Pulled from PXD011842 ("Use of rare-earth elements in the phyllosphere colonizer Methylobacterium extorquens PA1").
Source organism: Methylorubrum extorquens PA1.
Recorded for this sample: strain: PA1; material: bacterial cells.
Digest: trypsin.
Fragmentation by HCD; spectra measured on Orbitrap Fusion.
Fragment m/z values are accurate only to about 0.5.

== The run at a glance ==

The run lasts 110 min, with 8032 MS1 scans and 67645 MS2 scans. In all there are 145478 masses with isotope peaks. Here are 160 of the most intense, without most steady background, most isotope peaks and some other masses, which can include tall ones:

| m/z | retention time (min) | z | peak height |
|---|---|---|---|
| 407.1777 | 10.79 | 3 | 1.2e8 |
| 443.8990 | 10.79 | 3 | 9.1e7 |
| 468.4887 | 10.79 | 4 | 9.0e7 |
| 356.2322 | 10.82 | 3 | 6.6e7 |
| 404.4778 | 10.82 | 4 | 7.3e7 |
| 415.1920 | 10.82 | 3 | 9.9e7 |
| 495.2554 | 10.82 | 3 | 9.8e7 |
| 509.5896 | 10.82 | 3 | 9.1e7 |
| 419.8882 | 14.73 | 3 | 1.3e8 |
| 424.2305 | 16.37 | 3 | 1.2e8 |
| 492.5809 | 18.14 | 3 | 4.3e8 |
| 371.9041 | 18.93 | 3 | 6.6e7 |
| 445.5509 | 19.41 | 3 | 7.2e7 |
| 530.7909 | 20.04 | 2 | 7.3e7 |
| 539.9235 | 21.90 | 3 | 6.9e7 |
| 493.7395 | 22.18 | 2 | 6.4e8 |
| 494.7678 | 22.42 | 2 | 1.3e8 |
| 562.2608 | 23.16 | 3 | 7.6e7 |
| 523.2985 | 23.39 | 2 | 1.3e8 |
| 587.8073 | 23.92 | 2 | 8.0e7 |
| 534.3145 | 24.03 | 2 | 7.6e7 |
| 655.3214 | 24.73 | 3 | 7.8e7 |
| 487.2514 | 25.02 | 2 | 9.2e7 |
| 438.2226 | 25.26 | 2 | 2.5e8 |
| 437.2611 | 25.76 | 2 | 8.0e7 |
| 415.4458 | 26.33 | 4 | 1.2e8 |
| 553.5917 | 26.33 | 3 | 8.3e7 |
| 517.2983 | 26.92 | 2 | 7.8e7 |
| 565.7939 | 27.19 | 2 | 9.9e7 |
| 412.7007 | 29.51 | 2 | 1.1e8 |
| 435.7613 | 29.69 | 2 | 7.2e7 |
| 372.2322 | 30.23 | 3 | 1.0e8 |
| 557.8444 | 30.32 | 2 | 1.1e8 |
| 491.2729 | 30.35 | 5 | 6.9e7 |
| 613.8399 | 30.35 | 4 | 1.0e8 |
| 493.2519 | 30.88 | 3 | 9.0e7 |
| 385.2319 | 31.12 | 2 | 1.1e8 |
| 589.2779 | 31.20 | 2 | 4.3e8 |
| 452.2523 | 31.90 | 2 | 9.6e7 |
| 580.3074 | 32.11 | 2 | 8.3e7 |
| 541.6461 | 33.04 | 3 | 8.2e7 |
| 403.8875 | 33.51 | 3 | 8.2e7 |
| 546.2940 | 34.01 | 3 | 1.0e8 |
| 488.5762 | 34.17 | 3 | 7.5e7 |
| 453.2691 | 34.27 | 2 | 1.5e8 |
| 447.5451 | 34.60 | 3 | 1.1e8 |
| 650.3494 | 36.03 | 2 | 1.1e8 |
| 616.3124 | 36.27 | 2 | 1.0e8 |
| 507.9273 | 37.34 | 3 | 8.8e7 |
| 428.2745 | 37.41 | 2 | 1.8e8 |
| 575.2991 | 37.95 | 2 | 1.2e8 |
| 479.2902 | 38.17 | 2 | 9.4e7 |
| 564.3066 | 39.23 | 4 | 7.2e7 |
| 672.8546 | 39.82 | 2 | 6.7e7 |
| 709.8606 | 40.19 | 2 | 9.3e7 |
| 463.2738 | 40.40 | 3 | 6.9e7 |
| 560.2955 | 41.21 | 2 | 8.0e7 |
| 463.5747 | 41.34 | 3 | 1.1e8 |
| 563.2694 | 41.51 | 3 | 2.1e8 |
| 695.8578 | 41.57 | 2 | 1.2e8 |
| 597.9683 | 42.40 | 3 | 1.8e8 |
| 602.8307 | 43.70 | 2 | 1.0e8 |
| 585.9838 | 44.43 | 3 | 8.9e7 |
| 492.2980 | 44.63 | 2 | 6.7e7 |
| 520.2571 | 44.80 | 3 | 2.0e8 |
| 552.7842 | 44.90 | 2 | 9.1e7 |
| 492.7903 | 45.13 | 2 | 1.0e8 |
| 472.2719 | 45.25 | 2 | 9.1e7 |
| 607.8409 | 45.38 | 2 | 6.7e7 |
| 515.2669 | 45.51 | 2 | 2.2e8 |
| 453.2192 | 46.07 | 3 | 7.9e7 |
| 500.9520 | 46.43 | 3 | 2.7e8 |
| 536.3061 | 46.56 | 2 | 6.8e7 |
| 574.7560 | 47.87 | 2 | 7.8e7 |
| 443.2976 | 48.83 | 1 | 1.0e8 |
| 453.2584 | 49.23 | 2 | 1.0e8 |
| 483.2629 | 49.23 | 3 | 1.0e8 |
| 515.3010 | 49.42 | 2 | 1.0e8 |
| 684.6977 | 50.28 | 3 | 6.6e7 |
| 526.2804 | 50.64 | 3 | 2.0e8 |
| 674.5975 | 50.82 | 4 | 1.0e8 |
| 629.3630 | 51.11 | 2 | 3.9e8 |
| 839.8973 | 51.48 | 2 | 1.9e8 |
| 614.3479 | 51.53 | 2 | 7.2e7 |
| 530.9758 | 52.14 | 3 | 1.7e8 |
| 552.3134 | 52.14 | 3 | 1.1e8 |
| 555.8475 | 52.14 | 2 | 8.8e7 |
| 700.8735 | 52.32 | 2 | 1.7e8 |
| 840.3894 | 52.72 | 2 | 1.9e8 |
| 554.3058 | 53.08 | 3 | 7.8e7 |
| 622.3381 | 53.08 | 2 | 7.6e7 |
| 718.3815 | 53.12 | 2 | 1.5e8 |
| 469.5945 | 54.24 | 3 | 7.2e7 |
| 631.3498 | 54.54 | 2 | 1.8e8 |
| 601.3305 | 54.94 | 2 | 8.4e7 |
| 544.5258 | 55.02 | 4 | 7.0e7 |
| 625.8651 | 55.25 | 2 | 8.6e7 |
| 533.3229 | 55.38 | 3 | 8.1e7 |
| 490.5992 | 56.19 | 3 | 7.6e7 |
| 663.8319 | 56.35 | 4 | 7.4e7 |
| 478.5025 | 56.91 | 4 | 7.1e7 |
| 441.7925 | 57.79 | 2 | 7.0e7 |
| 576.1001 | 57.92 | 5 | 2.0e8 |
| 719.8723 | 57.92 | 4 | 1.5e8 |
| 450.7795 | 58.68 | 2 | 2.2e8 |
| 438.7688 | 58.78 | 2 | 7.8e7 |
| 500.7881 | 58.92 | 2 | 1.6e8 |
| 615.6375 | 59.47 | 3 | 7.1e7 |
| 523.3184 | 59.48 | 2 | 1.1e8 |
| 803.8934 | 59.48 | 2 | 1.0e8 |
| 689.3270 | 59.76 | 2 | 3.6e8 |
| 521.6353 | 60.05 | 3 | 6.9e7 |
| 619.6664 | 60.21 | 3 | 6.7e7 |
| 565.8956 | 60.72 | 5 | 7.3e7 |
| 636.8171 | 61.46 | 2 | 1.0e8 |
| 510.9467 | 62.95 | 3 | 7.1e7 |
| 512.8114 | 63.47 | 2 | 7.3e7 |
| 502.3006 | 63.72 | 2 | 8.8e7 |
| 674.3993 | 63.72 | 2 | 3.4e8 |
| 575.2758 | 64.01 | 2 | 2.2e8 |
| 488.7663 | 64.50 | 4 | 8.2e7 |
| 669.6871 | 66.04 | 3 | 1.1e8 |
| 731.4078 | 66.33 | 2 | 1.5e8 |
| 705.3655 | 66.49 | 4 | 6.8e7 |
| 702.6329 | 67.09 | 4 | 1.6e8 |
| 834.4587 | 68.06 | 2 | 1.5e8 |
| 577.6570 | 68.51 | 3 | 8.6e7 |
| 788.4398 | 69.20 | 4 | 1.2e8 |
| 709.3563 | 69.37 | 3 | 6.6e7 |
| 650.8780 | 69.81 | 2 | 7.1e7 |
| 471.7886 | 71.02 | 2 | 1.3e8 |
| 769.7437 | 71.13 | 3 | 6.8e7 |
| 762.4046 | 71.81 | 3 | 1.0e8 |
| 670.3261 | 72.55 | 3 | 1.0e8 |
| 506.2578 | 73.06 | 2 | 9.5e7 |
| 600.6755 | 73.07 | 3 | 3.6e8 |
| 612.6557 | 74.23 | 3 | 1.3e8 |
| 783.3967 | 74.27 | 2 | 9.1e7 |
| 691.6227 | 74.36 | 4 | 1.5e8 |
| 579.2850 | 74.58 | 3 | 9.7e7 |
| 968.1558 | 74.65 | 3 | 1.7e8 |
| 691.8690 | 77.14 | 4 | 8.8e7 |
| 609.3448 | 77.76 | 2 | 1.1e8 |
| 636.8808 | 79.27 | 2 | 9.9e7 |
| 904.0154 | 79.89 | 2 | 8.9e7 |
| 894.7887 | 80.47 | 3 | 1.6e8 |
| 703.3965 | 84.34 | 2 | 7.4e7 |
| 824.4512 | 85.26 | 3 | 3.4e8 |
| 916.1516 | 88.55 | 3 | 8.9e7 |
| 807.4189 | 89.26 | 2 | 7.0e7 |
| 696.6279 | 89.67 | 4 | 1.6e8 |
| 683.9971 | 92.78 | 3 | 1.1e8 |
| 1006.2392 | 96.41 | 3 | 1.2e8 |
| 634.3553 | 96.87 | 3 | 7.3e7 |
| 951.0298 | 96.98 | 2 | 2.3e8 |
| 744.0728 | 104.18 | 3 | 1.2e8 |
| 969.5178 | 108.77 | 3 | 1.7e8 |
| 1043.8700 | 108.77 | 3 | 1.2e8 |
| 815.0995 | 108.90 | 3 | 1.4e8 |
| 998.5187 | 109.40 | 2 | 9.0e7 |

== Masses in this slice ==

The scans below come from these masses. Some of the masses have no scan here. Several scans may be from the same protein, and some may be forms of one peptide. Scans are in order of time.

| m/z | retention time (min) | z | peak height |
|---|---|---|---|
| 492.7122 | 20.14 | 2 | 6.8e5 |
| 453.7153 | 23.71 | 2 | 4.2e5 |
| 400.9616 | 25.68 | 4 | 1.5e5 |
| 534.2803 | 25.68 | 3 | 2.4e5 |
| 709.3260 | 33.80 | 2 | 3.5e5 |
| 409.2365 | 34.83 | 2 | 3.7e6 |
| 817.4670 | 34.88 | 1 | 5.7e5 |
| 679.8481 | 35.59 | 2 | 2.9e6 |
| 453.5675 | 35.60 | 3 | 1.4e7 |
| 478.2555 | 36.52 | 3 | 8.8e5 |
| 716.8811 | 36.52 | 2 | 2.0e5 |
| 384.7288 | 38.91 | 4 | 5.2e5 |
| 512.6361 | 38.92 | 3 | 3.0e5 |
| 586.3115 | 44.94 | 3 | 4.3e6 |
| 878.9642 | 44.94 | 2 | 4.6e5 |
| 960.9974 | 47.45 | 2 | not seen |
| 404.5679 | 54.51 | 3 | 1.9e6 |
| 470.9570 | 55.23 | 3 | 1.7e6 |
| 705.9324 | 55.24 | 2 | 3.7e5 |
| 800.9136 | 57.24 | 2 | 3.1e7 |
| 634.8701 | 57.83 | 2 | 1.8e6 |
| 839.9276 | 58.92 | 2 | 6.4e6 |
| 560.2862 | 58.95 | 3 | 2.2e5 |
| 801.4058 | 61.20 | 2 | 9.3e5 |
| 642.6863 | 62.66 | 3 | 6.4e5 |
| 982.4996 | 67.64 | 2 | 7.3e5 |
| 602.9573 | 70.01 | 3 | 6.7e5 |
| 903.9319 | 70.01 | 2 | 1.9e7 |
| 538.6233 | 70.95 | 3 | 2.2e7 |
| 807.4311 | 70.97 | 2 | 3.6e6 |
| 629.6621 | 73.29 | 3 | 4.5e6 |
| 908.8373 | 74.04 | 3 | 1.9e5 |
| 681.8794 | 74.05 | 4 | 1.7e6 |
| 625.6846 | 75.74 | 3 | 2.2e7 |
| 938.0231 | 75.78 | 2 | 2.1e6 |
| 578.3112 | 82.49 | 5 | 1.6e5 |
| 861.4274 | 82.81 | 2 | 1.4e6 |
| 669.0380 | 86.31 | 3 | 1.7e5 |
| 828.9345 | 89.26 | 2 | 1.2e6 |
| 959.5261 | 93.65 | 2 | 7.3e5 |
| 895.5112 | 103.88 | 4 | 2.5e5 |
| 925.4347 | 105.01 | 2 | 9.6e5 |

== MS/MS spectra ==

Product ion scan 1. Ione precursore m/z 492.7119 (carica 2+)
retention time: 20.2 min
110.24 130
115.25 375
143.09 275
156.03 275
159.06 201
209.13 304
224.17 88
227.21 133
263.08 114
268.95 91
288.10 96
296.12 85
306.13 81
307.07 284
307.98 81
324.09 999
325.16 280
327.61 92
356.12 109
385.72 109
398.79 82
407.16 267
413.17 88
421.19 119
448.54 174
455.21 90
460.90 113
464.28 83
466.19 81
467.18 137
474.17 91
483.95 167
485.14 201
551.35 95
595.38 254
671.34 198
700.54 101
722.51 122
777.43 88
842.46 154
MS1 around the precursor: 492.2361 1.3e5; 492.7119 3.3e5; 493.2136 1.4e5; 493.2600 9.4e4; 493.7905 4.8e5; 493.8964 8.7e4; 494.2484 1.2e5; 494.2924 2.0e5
Leading candidate: AAGNWEEAH
P(correct): 0.99
Source protein: DNA polymerase I (polA, B7KNU4, Methylorubrum extorquens)
Assignments:
y(1): 156.03
y(2): 227.21
y(3): 356.12
y(4): 485.14
y(5): 671.34
y(7): 842.46
b(2): 143.09
y(2)-H2O: 209.13
y(4)-H2O: 467.18
b(4)-H2O: 296.12
a(2): 115.25
precursor-H2O^2: 483.95
Imm-H: 110.24
Imm-W: 159.06

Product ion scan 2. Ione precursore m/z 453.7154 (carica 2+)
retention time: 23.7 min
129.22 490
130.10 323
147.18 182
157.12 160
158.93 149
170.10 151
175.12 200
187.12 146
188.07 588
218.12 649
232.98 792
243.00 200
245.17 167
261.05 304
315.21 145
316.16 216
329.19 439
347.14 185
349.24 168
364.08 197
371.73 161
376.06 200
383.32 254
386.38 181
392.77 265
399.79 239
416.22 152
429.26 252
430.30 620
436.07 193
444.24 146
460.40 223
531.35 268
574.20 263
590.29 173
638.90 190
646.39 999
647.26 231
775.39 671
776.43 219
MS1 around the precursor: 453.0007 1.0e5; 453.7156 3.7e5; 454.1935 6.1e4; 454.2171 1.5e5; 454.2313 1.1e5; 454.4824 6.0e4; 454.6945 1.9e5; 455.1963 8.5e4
Leading candidate: MEDALEAK
P(correct): 0.99
Source protein: DNA polymerase I (polA, B7KNU4, Methylorubrum extorquens)
Assignments:
y(1): 147.18
y(2): 218.12
y(3): 347.14
y(4): 460.40
y(5): 531.35
y(6): 646.39
y(7): 775.39
b(2): 261.05
b(3): 376.06
y(3)-H2O: 329.19
b(2)-H2O: 243.00
a(2): 232.98
y(6) iso1: 647.26
y(7) iso1: 776.43

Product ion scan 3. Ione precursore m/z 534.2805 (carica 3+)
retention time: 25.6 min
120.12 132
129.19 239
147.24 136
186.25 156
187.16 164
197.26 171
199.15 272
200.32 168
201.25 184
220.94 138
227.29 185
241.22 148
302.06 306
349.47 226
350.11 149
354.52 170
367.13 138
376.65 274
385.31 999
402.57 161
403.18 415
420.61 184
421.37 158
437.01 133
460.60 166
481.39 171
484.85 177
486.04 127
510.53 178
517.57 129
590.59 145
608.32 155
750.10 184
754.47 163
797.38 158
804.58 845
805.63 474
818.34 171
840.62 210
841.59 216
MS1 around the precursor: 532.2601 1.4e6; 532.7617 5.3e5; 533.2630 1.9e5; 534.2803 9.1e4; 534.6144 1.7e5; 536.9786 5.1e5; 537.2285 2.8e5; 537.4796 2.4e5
Leading candidate: GGKTHC(cam)GVPVFNTVK
P(correct): 0.90
Source protein: Succinate--CoA ligase [ADP-forming] subunit alpha (mtkB, A0A1S1P988, Methylorubrum extorquens)
Assignments:
y(1): 147.24
y(5): 608.32
y(7): 804.58
y(7)^2: 403.18
b(5)^2: 241.22
b(7)^2: 350.11
b(8): 797.38
y(1)-H2O: 129.19
Imm-F: 120.12
y(7) iso1: 805.63

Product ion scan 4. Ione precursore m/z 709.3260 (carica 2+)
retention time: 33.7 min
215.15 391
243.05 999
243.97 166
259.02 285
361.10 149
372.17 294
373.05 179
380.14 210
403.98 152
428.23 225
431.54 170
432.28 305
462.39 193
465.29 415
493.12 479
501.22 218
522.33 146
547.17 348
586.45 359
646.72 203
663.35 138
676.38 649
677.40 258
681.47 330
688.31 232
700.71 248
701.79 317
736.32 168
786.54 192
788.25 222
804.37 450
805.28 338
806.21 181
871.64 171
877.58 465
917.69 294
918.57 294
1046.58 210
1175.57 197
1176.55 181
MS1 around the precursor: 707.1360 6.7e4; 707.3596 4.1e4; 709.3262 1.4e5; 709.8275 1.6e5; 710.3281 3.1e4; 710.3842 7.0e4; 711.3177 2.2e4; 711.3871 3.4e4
Leading candidate: LEEEIQEDAGER
P(correct): 0.99
Source protein: DNA polymerase I (polA, B7KNU4, Methylorubrum extorquens)
Assignments:
y(3): 361.10
y(4): 432.28
y(5): 547.17
y(6): 676.38
y(7): 804.37
y(8): 917.69
y(9): 1046.58
y(10): 1175.57
b(2): 243.05
b(3): 372.17
b(4): 501.22
b(7): 871.64
a(2): 215.15
y(6) iso1: 677.40
y(10) iso1: 1176.55

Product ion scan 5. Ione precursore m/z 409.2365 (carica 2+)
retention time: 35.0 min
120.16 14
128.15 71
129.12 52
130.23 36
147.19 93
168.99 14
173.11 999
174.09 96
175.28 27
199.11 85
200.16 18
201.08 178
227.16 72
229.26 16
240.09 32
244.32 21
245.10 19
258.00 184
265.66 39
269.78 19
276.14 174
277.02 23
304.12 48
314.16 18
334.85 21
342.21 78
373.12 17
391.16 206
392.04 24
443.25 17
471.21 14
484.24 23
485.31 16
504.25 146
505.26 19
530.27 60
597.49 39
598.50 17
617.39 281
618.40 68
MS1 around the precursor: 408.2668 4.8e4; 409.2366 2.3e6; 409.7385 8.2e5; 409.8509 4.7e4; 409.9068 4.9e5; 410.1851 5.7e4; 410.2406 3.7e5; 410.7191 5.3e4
Leading candidate: SILIDEK
P(correct): 0.99
Source protein: Succinate--CoA ligase [ADP-forming] subunit alpha (mtkB, A0A1S1P988, Methylorubrum extorquens)
Assignments:
y(1): 147.19
y(2): 276.14
y(3): 391.16
y(4): 504.25
y(5): 617.39
b(2): 201.08
a(2): 173.11
y(3) iso1: 392.04
y(4) iso1: 505.26
y(5) iso1: 618.40

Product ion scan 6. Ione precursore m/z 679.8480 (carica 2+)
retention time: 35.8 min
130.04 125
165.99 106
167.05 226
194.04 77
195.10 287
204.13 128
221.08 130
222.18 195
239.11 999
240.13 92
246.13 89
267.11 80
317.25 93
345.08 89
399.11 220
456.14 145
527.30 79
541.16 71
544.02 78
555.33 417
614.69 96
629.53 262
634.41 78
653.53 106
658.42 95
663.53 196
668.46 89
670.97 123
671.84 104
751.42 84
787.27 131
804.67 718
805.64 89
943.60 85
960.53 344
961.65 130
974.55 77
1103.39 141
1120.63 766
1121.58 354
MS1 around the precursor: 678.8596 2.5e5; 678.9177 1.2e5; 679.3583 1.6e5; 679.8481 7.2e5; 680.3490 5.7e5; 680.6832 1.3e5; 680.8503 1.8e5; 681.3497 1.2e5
Leading candidate: THC(cam)GVPVFNTVK
P(correct): 0.99
Source protein: Succinate--CoA ligase [ADP-forming] subunit alpha (mtkB, A0A1S1P988, Methylorubrum extorquens)
Assignments:
y(2): 246.13
y(7): 804.67
y(9): 960.53
y(10): 1120.63
y(11)^2: 629.53
b(2): 239.11
b(3): 399.11
b(4): 456.14
b(5): 555.33
b(7): 751.42
y(1)-NH3: 130.04
y(9)-NH3: 943.60
b(2)-H2O: 221.08
b(6)-H2O: 634.41
a(5): 527.30
precursor-H2O^2: 670.97
y(7) iso1: 805.64
y(9) iso1: 961.65
y(10) iso1: 1121.58

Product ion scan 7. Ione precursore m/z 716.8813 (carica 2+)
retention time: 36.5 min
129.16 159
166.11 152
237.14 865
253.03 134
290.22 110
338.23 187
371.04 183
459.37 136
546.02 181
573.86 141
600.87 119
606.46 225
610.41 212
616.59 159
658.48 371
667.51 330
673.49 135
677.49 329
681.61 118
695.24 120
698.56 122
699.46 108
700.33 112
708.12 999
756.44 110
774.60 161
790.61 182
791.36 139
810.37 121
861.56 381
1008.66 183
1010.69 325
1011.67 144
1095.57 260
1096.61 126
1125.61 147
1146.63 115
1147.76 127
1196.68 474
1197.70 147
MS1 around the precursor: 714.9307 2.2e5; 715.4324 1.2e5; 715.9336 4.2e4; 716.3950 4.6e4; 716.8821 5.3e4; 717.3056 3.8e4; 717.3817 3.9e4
Leading candidate: VHTSFALAATTTGR
P(correct): 0.99
Source protein: DNA polymerase I (polA, B7KNU4, Methylorubrum extorquens)
Assignments:
y(6): 606.46
y(7): 677.49
y(8): 790.61
y(9): 861.56
y(10): 1008.66
y(11): 1095.57
y(12): 1196.68
y(13)^2: 667.51
b(2): 237.14
b(3): 338.23
b(7): 756.44
y(13)-H2O^2: 658.48
precursor-H2O^2: 708.12
y(11) iso1: 1096.61
y(12) iso1: 1197.70

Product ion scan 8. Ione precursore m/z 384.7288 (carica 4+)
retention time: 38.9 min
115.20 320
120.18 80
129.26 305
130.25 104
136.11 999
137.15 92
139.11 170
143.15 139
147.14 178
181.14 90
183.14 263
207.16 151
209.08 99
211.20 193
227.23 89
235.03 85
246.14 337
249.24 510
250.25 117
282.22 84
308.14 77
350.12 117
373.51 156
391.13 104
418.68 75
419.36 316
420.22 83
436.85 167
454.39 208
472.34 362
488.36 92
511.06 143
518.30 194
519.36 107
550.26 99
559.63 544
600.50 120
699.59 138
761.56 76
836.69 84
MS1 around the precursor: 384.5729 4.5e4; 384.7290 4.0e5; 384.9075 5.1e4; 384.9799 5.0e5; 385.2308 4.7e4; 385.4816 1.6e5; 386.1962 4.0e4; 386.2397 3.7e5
Leading candidate: AAYIPLAHVKPEVK
P(correct): 0.99
Source protein: DNA polymerase I (polA, B7KNU4, Methylorubrum extorquens)
Assignments:
y(1): 147.14
y(2): 246.14
y(4): 472.34
y(5): 600.50
y(6): 699.59
y(7): 836.69
y(7)^2: 418.68
y(9)^2: 511.06
y(10)^2: 559.63
y(10)^3: 373.51
b(2): 143.15
y(1)-H2O: 129.26
a(2): 115.20
a(5): 488.36
y(8)^2 or y(4)-H2O: 454.39
Imm-Y: 136.11

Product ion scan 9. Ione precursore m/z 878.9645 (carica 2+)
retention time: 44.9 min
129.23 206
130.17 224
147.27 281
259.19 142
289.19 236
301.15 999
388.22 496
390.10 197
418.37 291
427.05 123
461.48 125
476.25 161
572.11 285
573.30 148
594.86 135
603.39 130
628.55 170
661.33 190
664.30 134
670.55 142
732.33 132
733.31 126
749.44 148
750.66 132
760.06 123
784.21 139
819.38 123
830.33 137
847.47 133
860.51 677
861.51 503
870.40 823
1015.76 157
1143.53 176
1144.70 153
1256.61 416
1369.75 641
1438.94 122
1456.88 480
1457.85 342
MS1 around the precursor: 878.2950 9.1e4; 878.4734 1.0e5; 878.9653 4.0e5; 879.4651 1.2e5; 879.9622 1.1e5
Leading candidate: RTMVVGPNC(cam)AGIISPGK
P(correct): 0.90
Source protein: Succinate--CoA ligase [ADP-forming] subunit alpha (mtkB, A0A1S1P988, Methylorubrum extorquens)
Assignments:
y(1): 147.27
y(3): 301.15
y(4): 388.22
b(11): 1143.53
b(12): 1256.61
b(13): 1369.75
b(14): 1456.88
y(1)-NH3: 130.17
a(1): 129.23
precursor-H2O^2: 870.40
b(11) iso1: 1144.70
b(14) iso1: 1457.85

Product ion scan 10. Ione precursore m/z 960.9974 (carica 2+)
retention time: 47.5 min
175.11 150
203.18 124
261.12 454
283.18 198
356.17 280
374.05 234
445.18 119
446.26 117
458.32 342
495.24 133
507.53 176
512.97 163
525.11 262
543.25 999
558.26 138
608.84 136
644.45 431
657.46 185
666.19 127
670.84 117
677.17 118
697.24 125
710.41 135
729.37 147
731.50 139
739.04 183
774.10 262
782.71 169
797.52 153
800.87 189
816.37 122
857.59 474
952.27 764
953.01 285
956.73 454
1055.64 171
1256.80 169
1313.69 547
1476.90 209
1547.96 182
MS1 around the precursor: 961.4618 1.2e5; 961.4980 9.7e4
Leading candidate: EMIAYGSNVVGGVTPGKGGK
P(correct): 0.99
Source protein: Succinate--CoA ligase [ADP-forming] subunit alpha (mtkB, A0A1S1P988, Methylorubrum extorquens)
Assignments:
y(6): 543.25
y(7): 644.45
y(10): 857.59
y(11): 956.73
y(12): 1055.64
y(14): 1256.80
y(15): 1313.69
y(15)^2: 657.46
y(16): 1476.90
y(16)^2: 739.04
y(17): 1547.96
b(3): 374.05
b(4): 445.18
b(3)-H2O: 356.17
b(2) or y(3): 261.12
precursor-H2O^2: 952.27

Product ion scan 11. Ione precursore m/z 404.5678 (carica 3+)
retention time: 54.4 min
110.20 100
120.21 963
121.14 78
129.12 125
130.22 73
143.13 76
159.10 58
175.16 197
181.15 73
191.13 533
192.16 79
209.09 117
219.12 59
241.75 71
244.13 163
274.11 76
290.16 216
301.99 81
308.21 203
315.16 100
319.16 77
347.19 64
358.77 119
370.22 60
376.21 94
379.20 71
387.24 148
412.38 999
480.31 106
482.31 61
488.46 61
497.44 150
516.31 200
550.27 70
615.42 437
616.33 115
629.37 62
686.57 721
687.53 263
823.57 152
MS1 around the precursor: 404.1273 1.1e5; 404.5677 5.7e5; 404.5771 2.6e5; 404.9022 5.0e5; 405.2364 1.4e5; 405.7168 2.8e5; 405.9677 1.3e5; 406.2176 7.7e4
Leading candidate: AFGLHAVELVR
P(correct): 0.99
Source protein: DNA polymerase I (polA, B7KNU4, Methylorubrum extorquens)
Assignments:
y(1): 175.16
y(2): 274.11
y(3): 387.24
y(4): 516.31
y(5): 615.42
y(5)^2: 308.21
y(6): 686.57
y(7): 823.57
y(7)^2: 412.38
y(9)^2: 497.44
b(2): 219.12
y(3)-NH3: 370.22
y(9)-H2O^2: 488.46
b(6)-H2O^2: 290.16
a(2): 191.13
Imm-H: 110.20
Imm-F: 120.21
y(5) iso1: 616.33
y(6) iso1: 687.53

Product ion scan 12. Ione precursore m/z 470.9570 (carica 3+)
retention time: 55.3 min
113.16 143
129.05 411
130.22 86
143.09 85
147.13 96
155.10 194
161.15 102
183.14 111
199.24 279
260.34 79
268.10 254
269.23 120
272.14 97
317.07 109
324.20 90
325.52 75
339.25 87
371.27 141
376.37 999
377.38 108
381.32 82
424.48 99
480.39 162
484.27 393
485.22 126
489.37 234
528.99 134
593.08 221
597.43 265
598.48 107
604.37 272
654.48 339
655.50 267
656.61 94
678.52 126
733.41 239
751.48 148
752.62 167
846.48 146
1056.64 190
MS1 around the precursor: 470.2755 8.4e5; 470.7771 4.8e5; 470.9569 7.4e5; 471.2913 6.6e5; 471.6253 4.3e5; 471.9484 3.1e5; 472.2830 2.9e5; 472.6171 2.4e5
Leading candidate: LLKPLLEDAGTLK
P(correct): 0.99
Source protein: DNA polymerase I (polA, B7KNU4, Methylorubrum extorquens)
Assignments:
y(1): 147.13
y(2): 260.34
y(5): 489.37
y(6): 604.37
y(7): 733.41
y(8): 846.48
y(9)^2: 480.39
y(10): 1056.64
y(10)^2: 528.99
y(11)^2: 593.08
b(6): 678.52
y(1)-H2O: 129.05
a(2): 199.24

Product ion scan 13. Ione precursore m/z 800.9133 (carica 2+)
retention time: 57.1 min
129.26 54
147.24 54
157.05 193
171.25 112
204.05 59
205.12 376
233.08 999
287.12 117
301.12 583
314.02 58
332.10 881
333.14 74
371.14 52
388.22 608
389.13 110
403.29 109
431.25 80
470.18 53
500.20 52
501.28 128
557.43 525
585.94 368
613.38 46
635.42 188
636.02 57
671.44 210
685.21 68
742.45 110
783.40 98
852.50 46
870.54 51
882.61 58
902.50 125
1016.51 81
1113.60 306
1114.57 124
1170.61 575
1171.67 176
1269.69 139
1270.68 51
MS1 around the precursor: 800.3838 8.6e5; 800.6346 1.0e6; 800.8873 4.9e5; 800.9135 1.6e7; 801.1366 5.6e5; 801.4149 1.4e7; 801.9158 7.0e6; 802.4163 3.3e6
Compared with scan 9, this peptide measures about 156.10 Da lighter. The peaks in common include scan 9's y(1), y(3) and y(4).
Leading candidate: TMVVGPNC(cam)AGIISPGK
P(correct): 0.99
Source protein: Succinate--CoA ligase [ADP-forming] subunit alpha (mtkB, A0A1S1P988, Methylorubrum extorquens)
Assignments:
y(1): 147.24
y(2): 204.05
y(3): 301.12
y(4): 388.22
y(5): 501.28
y(7): 671.44
y(8): 742.45
y(9): 902.50
y(10): 1016.51
y(11): 1113.60
y(11)^2: 557.43
y(12): 1170.61
y(12)^2: 585.94
y(13): 1269.69
y(13)^2: 635.42
y(14)^2: 685.21
b(2): 233.08
b(3): 332.10
b(4): 431.25
y(4)-NH3: 371.14
b(3)-H2O: 314.02
b(5)-H2O: 470.18
a(2): 205.12
a(4): 403.29
y(4) iso1: 389.13
y(11) iso1: 1114.57
y(12) iso1: 1171.67
y(13) iso1: 1270.68

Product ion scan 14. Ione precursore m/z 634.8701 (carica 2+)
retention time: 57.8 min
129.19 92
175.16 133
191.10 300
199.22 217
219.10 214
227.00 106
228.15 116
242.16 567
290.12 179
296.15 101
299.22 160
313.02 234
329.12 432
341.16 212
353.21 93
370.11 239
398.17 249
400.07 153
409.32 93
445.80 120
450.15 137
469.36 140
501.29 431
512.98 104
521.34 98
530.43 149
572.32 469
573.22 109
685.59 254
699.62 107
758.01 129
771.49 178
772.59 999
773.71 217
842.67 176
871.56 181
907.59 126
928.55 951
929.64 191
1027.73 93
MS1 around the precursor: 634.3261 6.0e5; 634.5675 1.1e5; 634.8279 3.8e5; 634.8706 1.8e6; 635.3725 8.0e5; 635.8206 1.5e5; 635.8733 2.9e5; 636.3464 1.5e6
Leading candidate: AGLVGVSLATAPGR
P(correct): 0.99
Source protein: DNA polymerase I (polA, B7KNU4, Methylorubrum extorquens)
Assignments:
y(1): 175.16
y(3): 329.12
y(4): 400.07
y(5): 501.29
y(6): 572.32
y(7): 685.59
y(8): 772.59
y(9): 871.56
y(10): 928.55
y(11): 1027.73
b(2): 129.19
b(3): 242.16
b(4): 341.16
b(5): 398.17
a(5): 370.11
a(6): 469.36
y(6) iso1: 573.22
y(8) iso1: 773.71
y(10) iso1: 929.64

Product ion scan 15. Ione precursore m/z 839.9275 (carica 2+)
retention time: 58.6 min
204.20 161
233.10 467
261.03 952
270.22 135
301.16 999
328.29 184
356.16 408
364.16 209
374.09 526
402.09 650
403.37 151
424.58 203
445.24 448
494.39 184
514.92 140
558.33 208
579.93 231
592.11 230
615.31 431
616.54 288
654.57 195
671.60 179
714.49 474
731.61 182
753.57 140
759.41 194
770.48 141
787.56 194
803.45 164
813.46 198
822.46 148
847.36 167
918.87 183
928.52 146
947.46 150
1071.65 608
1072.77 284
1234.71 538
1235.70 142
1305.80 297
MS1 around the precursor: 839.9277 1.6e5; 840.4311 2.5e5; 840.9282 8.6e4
Against scan 10, the neutral mass is about 242.14 Da lighter. Shared peaks include that scan's b(3) and b(4). Shifted by that mass: scan 10's y(6) to 301.16 (y(3) here), y(7) to 402.09 (y(4) here), y(10) to 615.31 (y(7) here), y(11) to 714.49 (y(8) here), y(12) to 813.46 (y(9) here).
Leading candidate: EMIAYGSNVVGGVTPGK
P(correct): 0.99
Source protein: Succinate--CoA ligase [ADP-forming] subunit alpha (mtkB, A0A1S1P988, Methylorubrum extorquens)
Assignments:
y(2): 204.20
y(3): 301.16
y(4): 402.09
y(6): 558.33
y(7): 615.31
y(8): 714.49
y(9): 813.46
y(12): 1071.65
y(13): 1234.71
y(14): 1305.80
b(2): 261.03
b(3): 374.09
b(4): 445.24
b(3)-H2O: 356.16
b(9)-H2O: 947.46
a(2): 233.10
y(12) iso1: 1072.77
y(13) iso1: 1235.70

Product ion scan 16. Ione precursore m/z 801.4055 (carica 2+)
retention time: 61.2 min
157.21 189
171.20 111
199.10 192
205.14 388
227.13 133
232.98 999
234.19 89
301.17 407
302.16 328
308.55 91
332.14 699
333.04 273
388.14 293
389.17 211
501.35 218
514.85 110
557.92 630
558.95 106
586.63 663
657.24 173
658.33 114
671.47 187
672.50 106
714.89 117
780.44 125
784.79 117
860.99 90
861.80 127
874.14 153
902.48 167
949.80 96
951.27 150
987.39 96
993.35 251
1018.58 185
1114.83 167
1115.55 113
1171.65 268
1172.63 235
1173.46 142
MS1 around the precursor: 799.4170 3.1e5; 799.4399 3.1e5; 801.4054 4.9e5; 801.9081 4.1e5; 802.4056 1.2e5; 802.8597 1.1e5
Relative to scan 13, the neutral mass is about 0.98 Da heavier. Shared peaks include that scan's b(2), b(3), y(3), y(4), y(5), y(7), y(9) and y(11)^2.
Leading candidate: TMVVGPN(deam)C(cam)AGIISPGK
P(correct): 0.98
Source protein: Succinate--CoA ligase [ADP-forming] subunit alpha (mtkB, A0A1S1P988, Methylorubrum extorquens)
Assignments:
y(3): 301.17
y(4): 388.14
y(5): 501.35
y(7): 671.47
y(9): 902.48
y(11)^2: 557.92
y(12): 1171.65
y(12)^2: 586.63
b(2): 232.98
b(3): 332.14
a(2): 205.14
y(7) iso1: 672.50
y(12) iso1: 1172.63

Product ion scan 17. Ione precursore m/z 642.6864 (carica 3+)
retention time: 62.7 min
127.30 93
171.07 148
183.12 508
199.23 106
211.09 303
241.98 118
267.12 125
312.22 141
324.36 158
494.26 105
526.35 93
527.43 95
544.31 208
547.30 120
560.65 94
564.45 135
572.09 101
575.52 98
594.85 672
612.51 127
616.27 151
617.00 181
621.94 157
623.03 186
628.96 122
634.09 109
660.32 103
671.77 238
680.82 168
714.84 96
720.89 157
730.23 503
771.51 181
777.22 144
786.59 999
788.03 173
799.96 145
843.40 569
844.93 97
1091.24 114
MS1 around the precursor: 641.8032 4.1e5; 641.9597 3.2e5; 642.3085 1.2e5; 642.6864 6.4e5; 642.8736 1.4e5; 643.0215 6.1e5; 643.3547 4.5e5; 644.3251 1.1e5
Leading candidate: unassigned

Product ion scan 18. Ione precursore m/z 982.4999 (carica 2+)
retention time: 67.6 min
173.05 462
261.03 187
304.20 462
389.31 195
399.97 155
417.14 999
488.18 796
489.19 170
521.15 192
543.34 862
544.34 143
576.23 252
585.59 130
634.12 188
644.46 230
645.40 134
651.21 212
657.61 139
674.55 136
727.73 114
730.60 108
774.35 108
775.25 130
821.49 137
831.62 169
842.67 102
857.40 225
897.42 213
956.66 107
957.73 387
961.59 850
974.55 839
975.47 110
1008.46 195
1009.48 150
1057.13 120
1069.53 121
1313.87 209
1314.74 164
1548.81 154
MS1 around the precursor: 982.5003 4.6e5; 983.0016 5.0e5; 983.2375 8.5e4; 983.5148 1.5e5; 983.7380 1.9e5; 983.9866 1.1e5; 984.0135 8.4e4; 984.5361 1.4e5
Compared with scan 10, this peptide measures about 43.01 Da heavier. Shared peaks include that scan's y(6), y(7), y(10), y(11), y(15) and y(15)^2. Moved by the same mass: scan 10's b(3) to 417.14, b(4) to 488.18.
Leading candidate: (carb)-EMIAYGSNVVGGVTPGKGGK
P(correct): 0.90
Source protein: Succinate--CoA ligase [ADP-forming] subunit alpha (mtkB, A0A1S1P988, Methylorubrum extorquens)
Assignments:
y(3): 261.03
y(4): 389.31
y(6): 543.34
y(7): 644.46
y(10): 857.40
y(11): 956.66
y(13)^2: 585.59
y(15): 1313.87
y(15)^2: 657.61
y(17)^2: 774.35
b(1): 173.05
b(2): 304.20
b(3): 417.14
b(4): 488.18
b(5): 651.21
b(9): 1008.46
b(4) iso1: 489.19
y(6) iso1: 544.34
b(9) iso1: 1009.48
y(15) iso1: 1314.74

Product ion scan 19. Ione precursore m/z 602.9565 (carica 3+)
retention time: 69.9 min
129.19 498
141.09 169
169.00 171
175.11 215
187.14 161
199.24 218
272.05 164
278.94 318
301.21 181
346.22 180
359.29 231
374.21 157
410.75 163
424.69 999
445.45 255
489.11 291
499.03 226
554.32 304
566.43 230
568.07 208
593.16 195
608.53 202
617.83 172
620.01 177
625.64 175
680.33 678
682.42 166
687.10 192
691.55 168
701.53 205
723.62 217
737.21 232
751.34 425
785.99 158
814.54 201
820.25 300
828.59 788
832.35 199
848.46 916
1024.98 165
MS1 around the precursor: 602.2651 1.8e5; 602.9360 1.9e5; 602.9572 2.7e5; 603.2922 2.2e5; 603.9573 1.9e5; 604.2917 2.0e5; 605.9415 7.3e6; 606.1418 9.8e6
Leading candidate: LVC(cam)SITDGIPAQDMMR
P(correct): 0.90
Source protein: Succinate--CoA ligase [ADP-forming] subunit alpha (mtkB, A0A1S1P988, Methylorubrum extorquens)
Assignments:
y(1): 175.11
y(5): 680.33
y(6): 751.34
y(7): 848.46
y(7)^2: 424.69
y(11)^2: 617.83

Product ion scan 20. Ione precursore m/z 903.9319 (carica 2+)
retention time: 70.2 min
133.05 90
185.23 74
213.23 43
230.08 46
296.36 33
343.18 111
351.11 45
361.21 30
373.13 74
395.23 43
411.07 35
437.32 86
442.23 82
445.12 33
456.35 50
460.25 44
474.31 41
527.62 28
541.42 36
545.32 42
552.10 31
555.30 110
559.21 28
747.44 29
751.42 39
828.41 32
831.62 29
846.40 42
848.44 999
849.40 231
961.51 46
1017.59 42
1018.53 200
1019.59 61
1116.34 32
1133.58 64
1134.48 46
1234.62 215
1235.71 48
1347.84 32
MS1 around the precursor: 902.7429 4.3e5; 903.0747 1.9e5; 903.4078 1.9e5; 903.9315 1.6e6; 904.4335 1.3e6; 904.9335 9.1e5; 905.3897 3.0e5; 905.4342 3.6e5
Leading candidate: LVC(cam)SITDGIPAQDMMR
P(correct): 0.99
Source protein: Succinate--CoA ligase [ADP-forming] subunit alpha (mtkB, A0A1S1P988, Methylorubrum extorquens)
Assignments:
y(3): 437.32
y(6): 751.42
y(7): 848.44
y(8): 961.51
y(9): 1018.53
y(10): 1133.58
y(11): 1234.62
y(12): 1347.84
b(2): 213.23
b(3): 373.13
b(4): 460.25
b(8): 846.40
b(4)-H2O: 442.23
b(5)-H2O: 555.30
b(8)-H2O: 828.41
a(2): 185.23
a(5): 545.32
y(7) iso1: 849.40
y(9) iso1: 1019.59
y(10) iso1: 1134.48
y(11) iso1: 1235.71

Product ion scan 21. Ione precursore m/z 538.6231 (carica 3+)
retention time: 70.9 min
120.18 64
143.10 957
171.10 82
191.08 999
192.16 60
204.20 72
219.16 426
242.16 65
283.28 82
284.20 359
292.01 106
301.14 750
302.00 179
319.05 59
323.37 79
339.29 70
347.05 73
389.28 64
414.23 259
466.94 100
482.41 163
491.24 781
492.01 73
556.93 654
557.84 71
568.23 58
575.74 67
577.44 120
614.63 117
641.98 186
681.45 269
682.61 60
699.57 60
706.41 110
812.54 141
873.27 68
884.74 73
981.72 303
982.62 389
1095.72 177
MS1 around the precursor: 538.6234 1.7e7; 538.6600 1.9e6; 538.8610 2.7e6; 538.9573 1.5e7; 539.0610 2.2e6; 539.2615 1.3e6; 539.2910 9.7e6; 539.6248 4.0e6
Leading candidate: SMLGIMPGHIYLPGK
P(correct): 0.99
Source protein: Succinate--CoA ligase [ADP-forming] subunit alpha (mtkB, A0A1S1P988, Methylorubrum extorquens)
Assignments:
y(2): 204.20
y(3): 301.14
y(5): 577.44
y(8): 884.74
y(9): 981.72
y(9)^2: 491.24
y(10)^2: 556.93
y(12)^2: 641.98
b(2): 219.16
b(4): 389.28
y(3)-H2O: 283.28
y(3)-NH3: 284.20
y(10)-NH3: 1095.72
a(2): 191.08
y(4) or y(7)^2: 414.23

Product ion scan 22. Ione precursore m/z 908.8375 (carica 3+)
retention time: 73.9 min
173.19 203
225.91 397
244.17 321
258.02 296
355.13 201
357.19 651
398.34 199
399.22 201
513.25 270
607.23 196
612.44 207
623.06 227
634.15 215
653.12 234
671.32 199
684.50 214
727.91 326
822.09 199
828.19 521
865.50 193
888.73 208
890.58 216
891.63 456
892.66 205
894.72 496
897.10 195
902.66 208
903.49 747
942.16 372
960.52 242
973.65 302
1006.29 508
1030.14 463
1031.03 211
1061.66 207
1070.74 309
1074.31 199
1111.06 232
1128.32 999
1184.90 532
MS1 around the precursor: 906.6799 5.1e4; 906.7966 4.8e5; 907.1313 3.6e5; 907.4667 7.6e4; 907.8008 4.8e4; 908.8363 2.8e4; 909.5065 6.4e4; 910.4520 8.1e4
Leading candidate: (carb)-SILIDEKTPILVQGITGDKGTFHAK
P(correct): 0.85
Source protein: Succinate--CoA ligase [ADP-forming] subunit alpha (mtkB, A0A1S1P988, Methylorubrum extorquens)
Assignments:
y(3): 355.13
y(8): 903.49
y(9): 960.52
y(17)^2: 891.63
y(18)^2: 942.16
y(19)^2: 1006.29
y(20)^2: 1070.74
y(21)^2: 1128.32
y(22)^2: 1184.90
y(23)^3: 828.19
b(2): 244.17
b(3): 357.19
b(11)^2: 634.15
b(17)-H2O^2: 902.66
y(19)^3 or y(13)-H2O^2: 671.32
y(10) or b(20)^2: 1061.66

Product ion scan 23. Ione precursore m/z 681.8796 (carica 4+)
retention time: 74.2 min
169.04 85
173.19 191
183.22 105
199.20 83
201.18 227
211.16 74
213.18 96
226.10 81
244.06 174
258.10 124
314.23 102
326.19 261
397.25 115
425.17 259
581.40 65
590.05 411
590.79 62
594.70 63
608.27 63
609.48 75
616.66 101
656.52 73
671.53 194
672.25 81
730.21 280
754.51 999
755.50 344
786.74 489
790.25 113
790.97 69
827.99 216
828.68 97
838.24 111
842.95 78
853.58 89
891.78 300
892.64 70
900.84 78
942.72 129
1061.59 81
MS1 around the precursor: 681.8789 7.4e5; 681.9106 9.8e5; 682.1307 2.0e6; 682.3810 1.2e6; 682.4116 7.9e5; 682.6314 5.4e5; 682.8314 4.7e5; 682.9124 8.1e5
Leading candidate: none found

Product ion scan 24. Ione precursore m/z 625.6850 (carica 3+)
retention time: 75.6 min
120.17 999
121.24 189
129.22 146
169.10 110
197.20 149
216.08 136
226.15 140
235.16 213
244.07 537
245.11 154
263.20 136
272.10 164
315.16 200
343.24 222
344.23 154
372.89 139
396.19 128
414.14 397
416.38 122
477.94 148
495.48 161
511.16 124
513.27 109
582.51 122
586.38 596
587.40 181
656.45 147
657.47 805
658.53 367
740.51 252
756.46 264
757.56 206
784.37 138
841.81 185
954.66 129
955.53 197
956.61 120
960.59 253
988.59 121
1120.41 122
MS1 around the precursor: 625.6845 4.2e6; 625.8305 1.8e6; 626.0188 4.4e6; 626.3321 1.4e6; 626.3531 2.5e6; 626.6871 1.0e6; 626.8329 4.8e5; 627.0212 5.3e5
Leading candidate: ENFSKPVIGFVAGLTAPK
P(correct): 0.90
Source protein: Succinate--CoA ligase [ADP-forming] subunit alpha (mtkB, A0A1S1P988, Methylorubrum extorquens)
Assignments:
y(3): 315.16
y(4): 416.38
y(6): 586.38
y(7): 657.47
y(8): 756.46
y(10): 960.59
b(7)-H2O: 784.37
b(9)-H2O^2: 477.94
a(2): 216.08
y(2)-H2O or b(2)-H2O: 226.15
b(2) or y(2): 244.07
Imm-F: 120.17
y(6) iso1: 587.40
y(7) iso1: 658.53

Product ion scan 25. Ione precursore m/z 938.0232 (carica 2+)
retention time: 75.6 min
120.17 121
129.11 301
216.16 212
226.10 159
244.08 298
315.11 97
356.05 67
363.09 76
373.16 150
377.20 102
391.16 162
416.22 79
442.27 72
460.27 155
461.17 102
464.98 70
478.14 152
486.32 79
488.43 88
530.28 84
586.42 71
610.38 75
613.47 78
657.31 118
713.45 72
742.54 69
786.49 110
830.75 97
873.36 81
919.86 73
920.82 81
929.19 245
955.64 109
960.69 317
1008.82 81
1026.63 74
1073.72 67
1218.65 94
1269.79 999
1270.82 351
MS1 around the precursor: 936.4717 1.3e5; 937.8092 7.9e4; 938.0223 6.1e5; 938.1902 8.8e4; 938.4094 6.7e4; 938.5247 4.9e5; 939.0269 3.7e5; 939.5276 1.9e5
The same neutral mass as scan 24, at another charge and at about the same time. The peaks in common include scan 24's y(3), y(4), y(6), y(7) and y(10).
Leading candidate: ENFSKPVIGFVAGLTAPK
P(correct): 0.99
Source protein: Succinate--CoA ligase [ADP-forming] subunit alpha (mtkB, A0A1S1P988, Methylorubrum extorquens)
Assignments:
y(3): 315.11
y(4): 416.22
y(6): 586.42
y(7): 657.31
y(10): 960.69
y(11): 1073.72
y(13): 1269.79
y(17)^2: 873.36
b(3): 391.16
b(4): 478.14
b(11): 1218.65
y(1)-H2O: 129.11
b(3)-H2O: 373.16
b(4)-H2O: 460.27
a(2): 216.16
a(3): 363.09
b(2)-H2O or y(2)-H2O: 226.10
b(2) or y(2): 244.08
precursor-H2O^2: 929.19
Imm-F: 120.17
y(13) iso1: 1270.82

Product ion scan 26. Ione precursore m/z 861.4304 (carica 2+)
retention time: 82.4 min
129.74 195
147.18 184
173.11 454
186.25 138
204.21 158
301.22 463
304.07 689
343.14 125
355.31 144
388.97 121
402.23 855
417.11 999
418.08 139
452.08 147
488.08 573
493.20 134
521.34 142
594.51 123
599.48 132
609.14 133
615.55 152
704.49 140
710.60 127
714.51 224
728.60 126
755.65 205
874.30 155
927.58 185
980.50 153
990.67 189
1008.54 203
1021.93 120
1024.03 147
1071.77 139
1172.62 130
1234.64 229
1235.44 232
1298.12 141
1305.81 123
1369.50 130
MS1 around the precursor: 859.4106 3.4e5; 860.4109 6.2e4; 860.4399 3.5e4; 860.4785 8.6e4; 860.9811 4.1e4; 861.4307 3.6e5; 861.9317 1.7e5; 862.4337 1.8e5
Relative to scan 15, the neutral mass is about 43.01 Da heavier. The peaks in common include that scan's y(2), y(3), y(4), y(7), y(8), y(12), y(13) and y(14). Shifted by that mass: scan 15's b(2) to 304.07, b(3) to 417.11, b(4) to 488.08.
Leading candidate: (carb)-EMIAYGSNVVGGVTPGK
P(correct): 0.90
Source protein: Succinate--CoA ligase [ADP-forming] subunit alpha (mtkB, A0A1S1P988, Methylorubrum extorquens)
Assignments:
y(1): 147.18
y(2): 204.21
y(3): 301.22
y(4): 402.23
y(7): 615.55
y(8): 714.51
y(10): 927.58
y(12): 1071.77
y(13): 1234.64
y(14): 1305.81
b(1): 173.11
b(2): 304.07
b(3): 417.11
b(4): 488.08
b(9): 1008.54
y(2)-H2O: 186.25
a(9): 980.50
b(3) iso1: 418.08

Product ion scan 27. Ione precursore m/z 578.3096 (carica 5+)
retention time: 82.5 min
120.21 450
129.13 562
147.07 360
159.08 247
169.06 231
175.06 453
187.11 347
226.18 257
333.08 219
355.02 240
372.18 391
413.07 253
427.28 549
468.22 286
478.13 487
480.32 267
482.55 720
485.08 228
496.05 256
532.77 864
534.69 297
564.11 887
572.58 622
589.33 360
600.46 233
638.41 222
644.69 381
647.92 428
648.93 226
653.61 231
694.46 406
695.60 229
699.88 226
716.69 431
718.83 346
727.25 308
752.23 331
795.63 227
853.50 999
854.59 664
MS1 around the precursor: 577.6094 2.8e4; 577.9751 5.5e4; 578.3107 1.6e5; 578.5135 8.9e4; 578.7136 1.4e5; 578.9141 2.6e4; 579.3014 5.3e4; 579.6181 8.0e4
Leading candidate: KTPSGQWATPATLLEELAQAGHDLPKK
P(correct): 0.90
Source protein: DNA polymerase I (polA, B7KNU4, Methylorubrum extorquens)
Assignments:
y(1): 147.07
y(3): 372.18
y(5): 600.46
y(10)^2: 532.77
y(11)^2: 589.33
y(13)^2: 718.83
y(18)^3: 644.69
b(14)^2: 727.25
y(1)-H2O: 129.13
y(4)-NH3: 468.22
Imm-W: 159.08

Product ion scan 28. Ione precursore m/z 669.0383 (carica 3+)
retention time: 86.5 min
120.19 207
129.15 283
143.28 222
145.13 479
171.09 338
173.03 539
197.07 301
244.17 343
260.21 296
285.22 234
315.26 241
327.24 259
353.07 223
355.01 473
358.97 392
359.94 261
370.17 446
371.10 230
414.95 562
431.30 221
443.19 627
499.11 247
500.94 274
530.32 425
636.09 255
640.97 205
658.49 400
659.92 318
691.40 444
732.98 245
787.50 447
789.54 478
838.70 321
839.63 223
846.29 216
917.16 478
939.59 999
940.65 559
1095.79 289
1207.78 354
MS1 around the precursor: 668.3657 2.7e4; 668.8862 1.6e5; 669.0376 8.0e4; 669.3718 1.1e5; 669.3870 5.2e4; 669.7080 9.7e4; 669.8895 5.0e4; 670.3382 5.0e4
Leading candidate: TAAALIKEYGSLEQLLER
P(correct): 0.99
Source protein: DNA polymerase I (polA, B7KNU4, Methylorubrum extorquens)
Assignments:
y(4): 530.32
y(5): 658.49
y(6): 787.50
y(10): 1207.78
y(12)^2: 732.98
y(13)^2: 789.54
y(14)^2: 846.29
y(16)^2: 917.16
b(2): 173.03
b(3): 244.17
b(4): 315.26
b(10)-H2O^2: 500.94
a(2): 145.13

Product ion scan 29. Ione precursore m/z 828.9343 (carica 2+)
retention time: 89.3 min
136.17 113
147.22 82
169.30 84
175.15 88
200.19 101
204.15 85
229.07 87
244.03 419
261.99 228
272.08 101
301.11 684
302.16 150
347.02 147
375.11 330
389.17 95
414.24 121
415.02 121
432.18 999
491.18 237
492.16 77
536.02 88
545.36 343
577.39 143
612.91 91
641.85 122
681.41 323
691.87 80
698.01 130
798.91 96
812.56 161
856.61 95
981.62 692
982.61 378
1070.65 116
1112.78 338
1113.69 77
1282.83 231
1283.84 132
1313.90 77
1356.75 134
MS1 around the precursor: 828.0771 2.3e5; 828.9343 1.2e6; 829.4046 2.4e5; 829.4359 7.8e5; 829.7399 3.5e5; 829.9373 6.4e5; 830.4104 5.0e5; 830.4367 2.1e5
Against scan 21, this peptide measures about 43.01 Da heavier. Shared peaks include that scan's y(2), y(3), y(5), y(9), y(9)^2 and y(12)^2. Shifted by that mass: scan 21's b(2) to 261.99, b(4) to 432.18.
Leading candidate: (carb)-SMLGIMPGHIYLPGK
P(correct): 0.90
Source protein: Succinate--CoA ligase [ADP-forming] subunit alpha (mtkB, A0A1S1P988, Methylorubrum extorquens)
Assignments:
y(1): 147.22
y(2): 204.15
y(3): 301.11
y(5): 577.39
y(9): 981.62
y(9)^2: 491.18
y(10): 1112.78
y(12): 1282.83
y(12)^2: 641.85
b(2): 261.99
b(3): 375.11
b(4): 432.18
b(5): 545.36
b(12): 1356.75
b(2)-H2O: 244.03
b(8)-H2O: 812.56
y(4) or b(4)-H2O: 414.24
Imm-Y: 136.17
y(9) iso1: 982.61
y(10) iso1: 1113.69
y(12) iso1: 1283.84

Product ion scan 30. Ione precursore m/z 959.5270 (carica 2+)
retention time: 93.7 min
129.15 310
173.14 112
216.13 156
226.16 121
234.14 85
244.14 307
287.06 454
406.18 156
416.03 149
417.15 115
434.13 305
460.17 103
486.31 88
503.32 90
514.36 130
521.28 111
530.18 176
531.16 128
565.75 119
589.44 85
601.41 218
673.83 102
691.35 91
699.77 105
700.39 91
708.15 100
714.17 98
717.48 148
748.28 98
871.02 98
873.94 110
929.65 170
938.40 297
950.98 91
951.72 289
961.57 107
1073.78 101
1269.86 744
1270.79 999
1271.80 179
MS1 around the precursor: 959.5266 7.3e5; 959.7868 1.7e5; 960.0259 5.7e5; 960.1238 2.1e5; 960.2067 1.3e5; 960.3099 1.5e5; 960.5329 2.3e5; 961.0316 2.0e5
Leading candidate: (carb)-ENFSKPVIGFVAGLTAPK
P(correct): 0.40
Source protein: Succinate--CoA ligase [ADP-forming] subunit alpha (mtkB, A0A1S1P988, Methylorubrum extorquens), if the peptide is right
Assignments:
y(2): 244.14
y(11): 1073.78
y(13): 1269.86
y(14)^2: 699.77
b(1): 173.14
b(2): 287.06
b(3): 434.13
b(4): 521.28
y(1)-H2O: 129.15
y(2)-H2O: 226.16
b(4)-H2O: 503.32
a(3): 406.18
y(4) or b(3)-H2O: 416.03

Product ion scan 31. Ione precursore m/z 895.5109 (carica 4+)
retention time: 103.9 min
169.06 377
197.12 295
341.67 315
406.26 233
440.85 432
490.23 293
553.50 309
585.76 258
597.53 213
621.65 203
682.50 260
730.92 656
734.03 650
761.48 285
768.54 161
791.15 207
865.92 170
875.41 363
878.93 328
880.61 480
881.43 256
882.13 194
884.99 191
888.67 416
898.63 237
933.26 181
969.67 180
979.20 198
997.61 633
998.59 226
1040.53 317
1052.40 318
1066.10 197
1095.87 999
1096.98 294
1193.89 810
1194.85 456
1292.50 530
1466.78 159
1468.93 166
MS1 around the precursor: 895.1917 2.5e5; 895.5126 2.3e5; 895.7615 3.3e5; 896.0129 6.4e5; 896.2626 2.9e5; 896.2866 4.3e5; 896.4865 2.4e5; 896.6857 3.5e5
Leading candidate: RLVALEESVPVPVPLDELGVPQPDPQKLVGFLK
P(correct): 0.90
Source protein: DNA polymerase I (polA, B7KNU4, Methylorubrum extorquens)
Assignments:
y(11)^2: 621.65
y(13): 1466.78
y(13)^2: 734.03
y(17)^2: 933.26
y(20)^2: 1095.87
y(20)^3: 730.92
y(22)^2: 1193.89
b(5): 553.50
b(6): 682.50
b(6)^2: 341.67
b(7)^2: 406.26
b(8): 898.63
b(9): 997.61
b(11)^2: 597.53
b(18)^2: 979.20
b(8)-H2O: 880.61
b(14)-H2O: 1468.93
a(9): 969.67
b(8)-H2O iso1: 881.43
b(9) iso1: 998.59

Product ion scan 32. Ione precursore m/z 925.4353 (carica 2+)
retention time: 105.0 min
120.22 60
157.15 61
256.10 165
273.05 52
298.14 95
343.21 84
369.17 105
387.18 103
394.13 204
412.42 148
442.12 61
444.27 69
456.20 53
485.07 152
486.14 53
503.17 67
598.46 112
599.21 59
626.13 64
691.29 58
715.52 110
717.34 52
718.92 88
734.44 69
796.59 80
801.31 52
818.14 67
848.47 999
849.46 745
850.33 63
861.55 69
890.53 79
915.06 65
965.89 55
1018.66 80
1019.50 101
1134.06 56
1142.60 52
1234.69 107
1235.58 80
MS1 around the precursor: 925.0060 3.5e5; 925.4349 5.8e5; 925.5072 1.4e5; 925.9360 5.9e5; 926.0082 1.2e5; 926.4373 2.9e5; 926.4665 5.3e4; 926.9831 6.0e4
Leading candidate: (carb)-LVC(cam)SITDGIPAQDMMR
P(correct): 0.40
Source protein: Succinate--CoA ligase [ADP-forming] subunit alpha (mtkB, A0A1S1P988, Methylorubrum extorquens), if the peptide is right
Assignments:
y(7): 848.47
y(9): 1018.66
y(11): 1234.69
b(2): 256.10
b(4): 503.17
b(6): 717.34
y(6)-NH3: 734.44
b(4)-H2O: 485.07
b(5)-H2O: 598.46
a(8): 861.55
a(11): 1142.60
b(4)-H2O iso1: 486.14
y(11) iso1: 1235.58

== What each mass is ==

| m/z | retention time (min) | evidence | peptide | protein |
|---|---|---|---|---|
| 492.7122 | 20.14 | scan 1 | AAGNWEEAH | polA |
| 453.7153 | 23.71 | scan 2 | MEDALEAK | polA |
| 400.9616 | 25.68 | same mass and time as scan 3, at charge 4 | GGKTHC(cam)GVPVFNTVK | mtkB |
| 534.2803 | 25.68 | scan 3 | GGKTHC(cam)GVPVFNTVK | mtkB |
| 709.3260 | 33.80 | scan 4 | LEEEIQEDAGER | polA |
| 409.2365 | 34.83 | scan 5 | SILIDEK | mtkB |
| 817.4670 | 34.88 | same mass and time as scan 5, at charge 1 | SILIDEK | mtkB |
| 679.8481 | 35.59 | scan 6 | THC(cam)GVPVFNTVK | mtkB |
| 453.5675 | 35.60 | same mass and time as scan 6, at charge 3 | THC(cam)GVPVFNTVK | mtkB |
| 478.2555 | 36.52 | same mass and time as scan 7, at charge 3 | VHTSFALAATTTGR | polA |
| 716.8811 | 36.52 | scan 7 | VHTSFALAATTTGR | polA |
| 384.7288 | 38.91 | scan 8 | AAYIPLAHVKPEVK | polA |
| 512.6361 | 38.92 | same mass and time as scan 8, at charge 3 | AAYIPLAHVKPEVK | polA |
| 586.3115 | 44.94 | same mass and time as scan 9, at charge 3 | RTMVVGPNC(cam)AGIISPGK | mtkB |
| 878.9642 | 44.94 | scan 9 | RTMVVGPNC(cam)AGIISPGK | mtkB |
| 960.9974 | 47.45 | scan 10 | EMIAYGSNVVGGVTPGKGGK | mtkB |
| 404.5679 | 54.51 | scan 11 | AFGLHAVELVR | polA |
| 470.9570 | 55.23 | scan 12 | LLKPLLEDAGTLK | polA |
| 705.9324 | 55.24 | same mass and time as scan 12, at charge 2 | LLKPLLEDAGTLK | polA |
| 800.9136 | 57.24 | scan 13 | TMVVGPNC(cam)AGIISPGK | mtkB |
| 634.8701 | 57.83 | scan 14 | AGLVGVSLATAPGR | polA |
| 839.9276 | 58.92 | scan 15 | EMIAYGSNVVGGVTPGK | mtkB |
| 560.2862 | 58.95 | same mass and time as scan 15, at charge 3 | EMIAYGSNVVGGVTPGK | mtkB |
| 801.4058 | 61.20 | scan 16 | TMVVGPN(deam)C(cam)AGIISPGK | mtkB |
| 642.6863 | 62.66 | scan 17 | no label | - |
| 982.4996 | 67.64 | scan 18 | (carb)-EMIAYGSNVVGGVTPGKGGK | mtkB |
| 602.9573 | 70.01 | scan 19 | LVC(cam)SITDGIPAQDMMR | mtkB |
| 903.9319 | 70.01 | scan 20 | LVC(cam)SITDGIPAQDMMR | mtkB |
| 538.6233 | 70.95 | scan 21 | SMLGIMPGHIYLPGK | mtkB |
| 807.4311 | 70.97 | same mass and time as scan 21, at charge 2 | SMLGIMPGHIYLPGK | mtkB |
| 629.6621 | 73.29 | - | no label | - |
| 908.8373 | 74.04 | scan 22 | (carb)-SILIDEKTPILVQGITGDKGTFHAK | mtkB |
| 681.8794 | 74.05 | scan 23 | no label | - |
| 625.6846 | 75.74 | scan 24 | ENFSKPVIGFVAGLTAPK | mtkB |
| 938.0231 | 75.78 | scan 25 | ENFSKPVIGFVAGLTAPK | mtkB |
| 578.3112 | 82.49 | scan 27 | KTPSGQWATPATLLEELAQAGHDLPKK | polA |
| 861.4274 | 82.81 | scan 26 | (carb)-EMIAYGSNVVGGVTPGK | mtkB |
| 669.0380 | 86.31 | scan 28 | TAAALIKEYGSLEQLLER | polA |
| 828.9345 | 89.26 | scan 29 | (carb)-SMLGIMPGHIYLPGK | mtkB |
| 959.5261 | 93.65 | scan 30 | (carb)-ENFSKPVIGFVAGLTAPK (only a guess) | mtkB, if the peptide is right |
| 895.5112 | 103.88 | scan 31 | RLVALEESVPVPVPLDELGVPQPDPQKLVGFLK | polA |
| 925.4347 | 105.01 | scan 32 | (carb)-LVC(cam)SITDGIPAQDMMR (only a guess) | mtkB, if the peptide is right |

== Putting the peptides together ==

- Scans 1, 2, 4, 7, 8, 11, 12, 14, 27, 28 and 31: 11 peptides of DNA polymerase I (polA, B7KNU4, Methylorubrum extorquens). These scans cover residues 121-131, 231-248, 273-305, 463-490, 520-532, 680-691, 715-741, 770-783, 978-985 and 1039-1047 of its 1047 residues.
- Scans 3, 5, 6, 9, 10, 13, 15, 16, 18, 19, 20, 21, 22, 24, 25, 26 and 29: 11 peptides of Succinate--CoA ligase [ADP-forming] subunit alpha (mtkB, A0A1S1P988, Methylorubrum extorquens). These scans cover residues 2-58, 92-107, 120-151 and 228-245 of its 296 residues. Scans 30 and 32 may belong here too.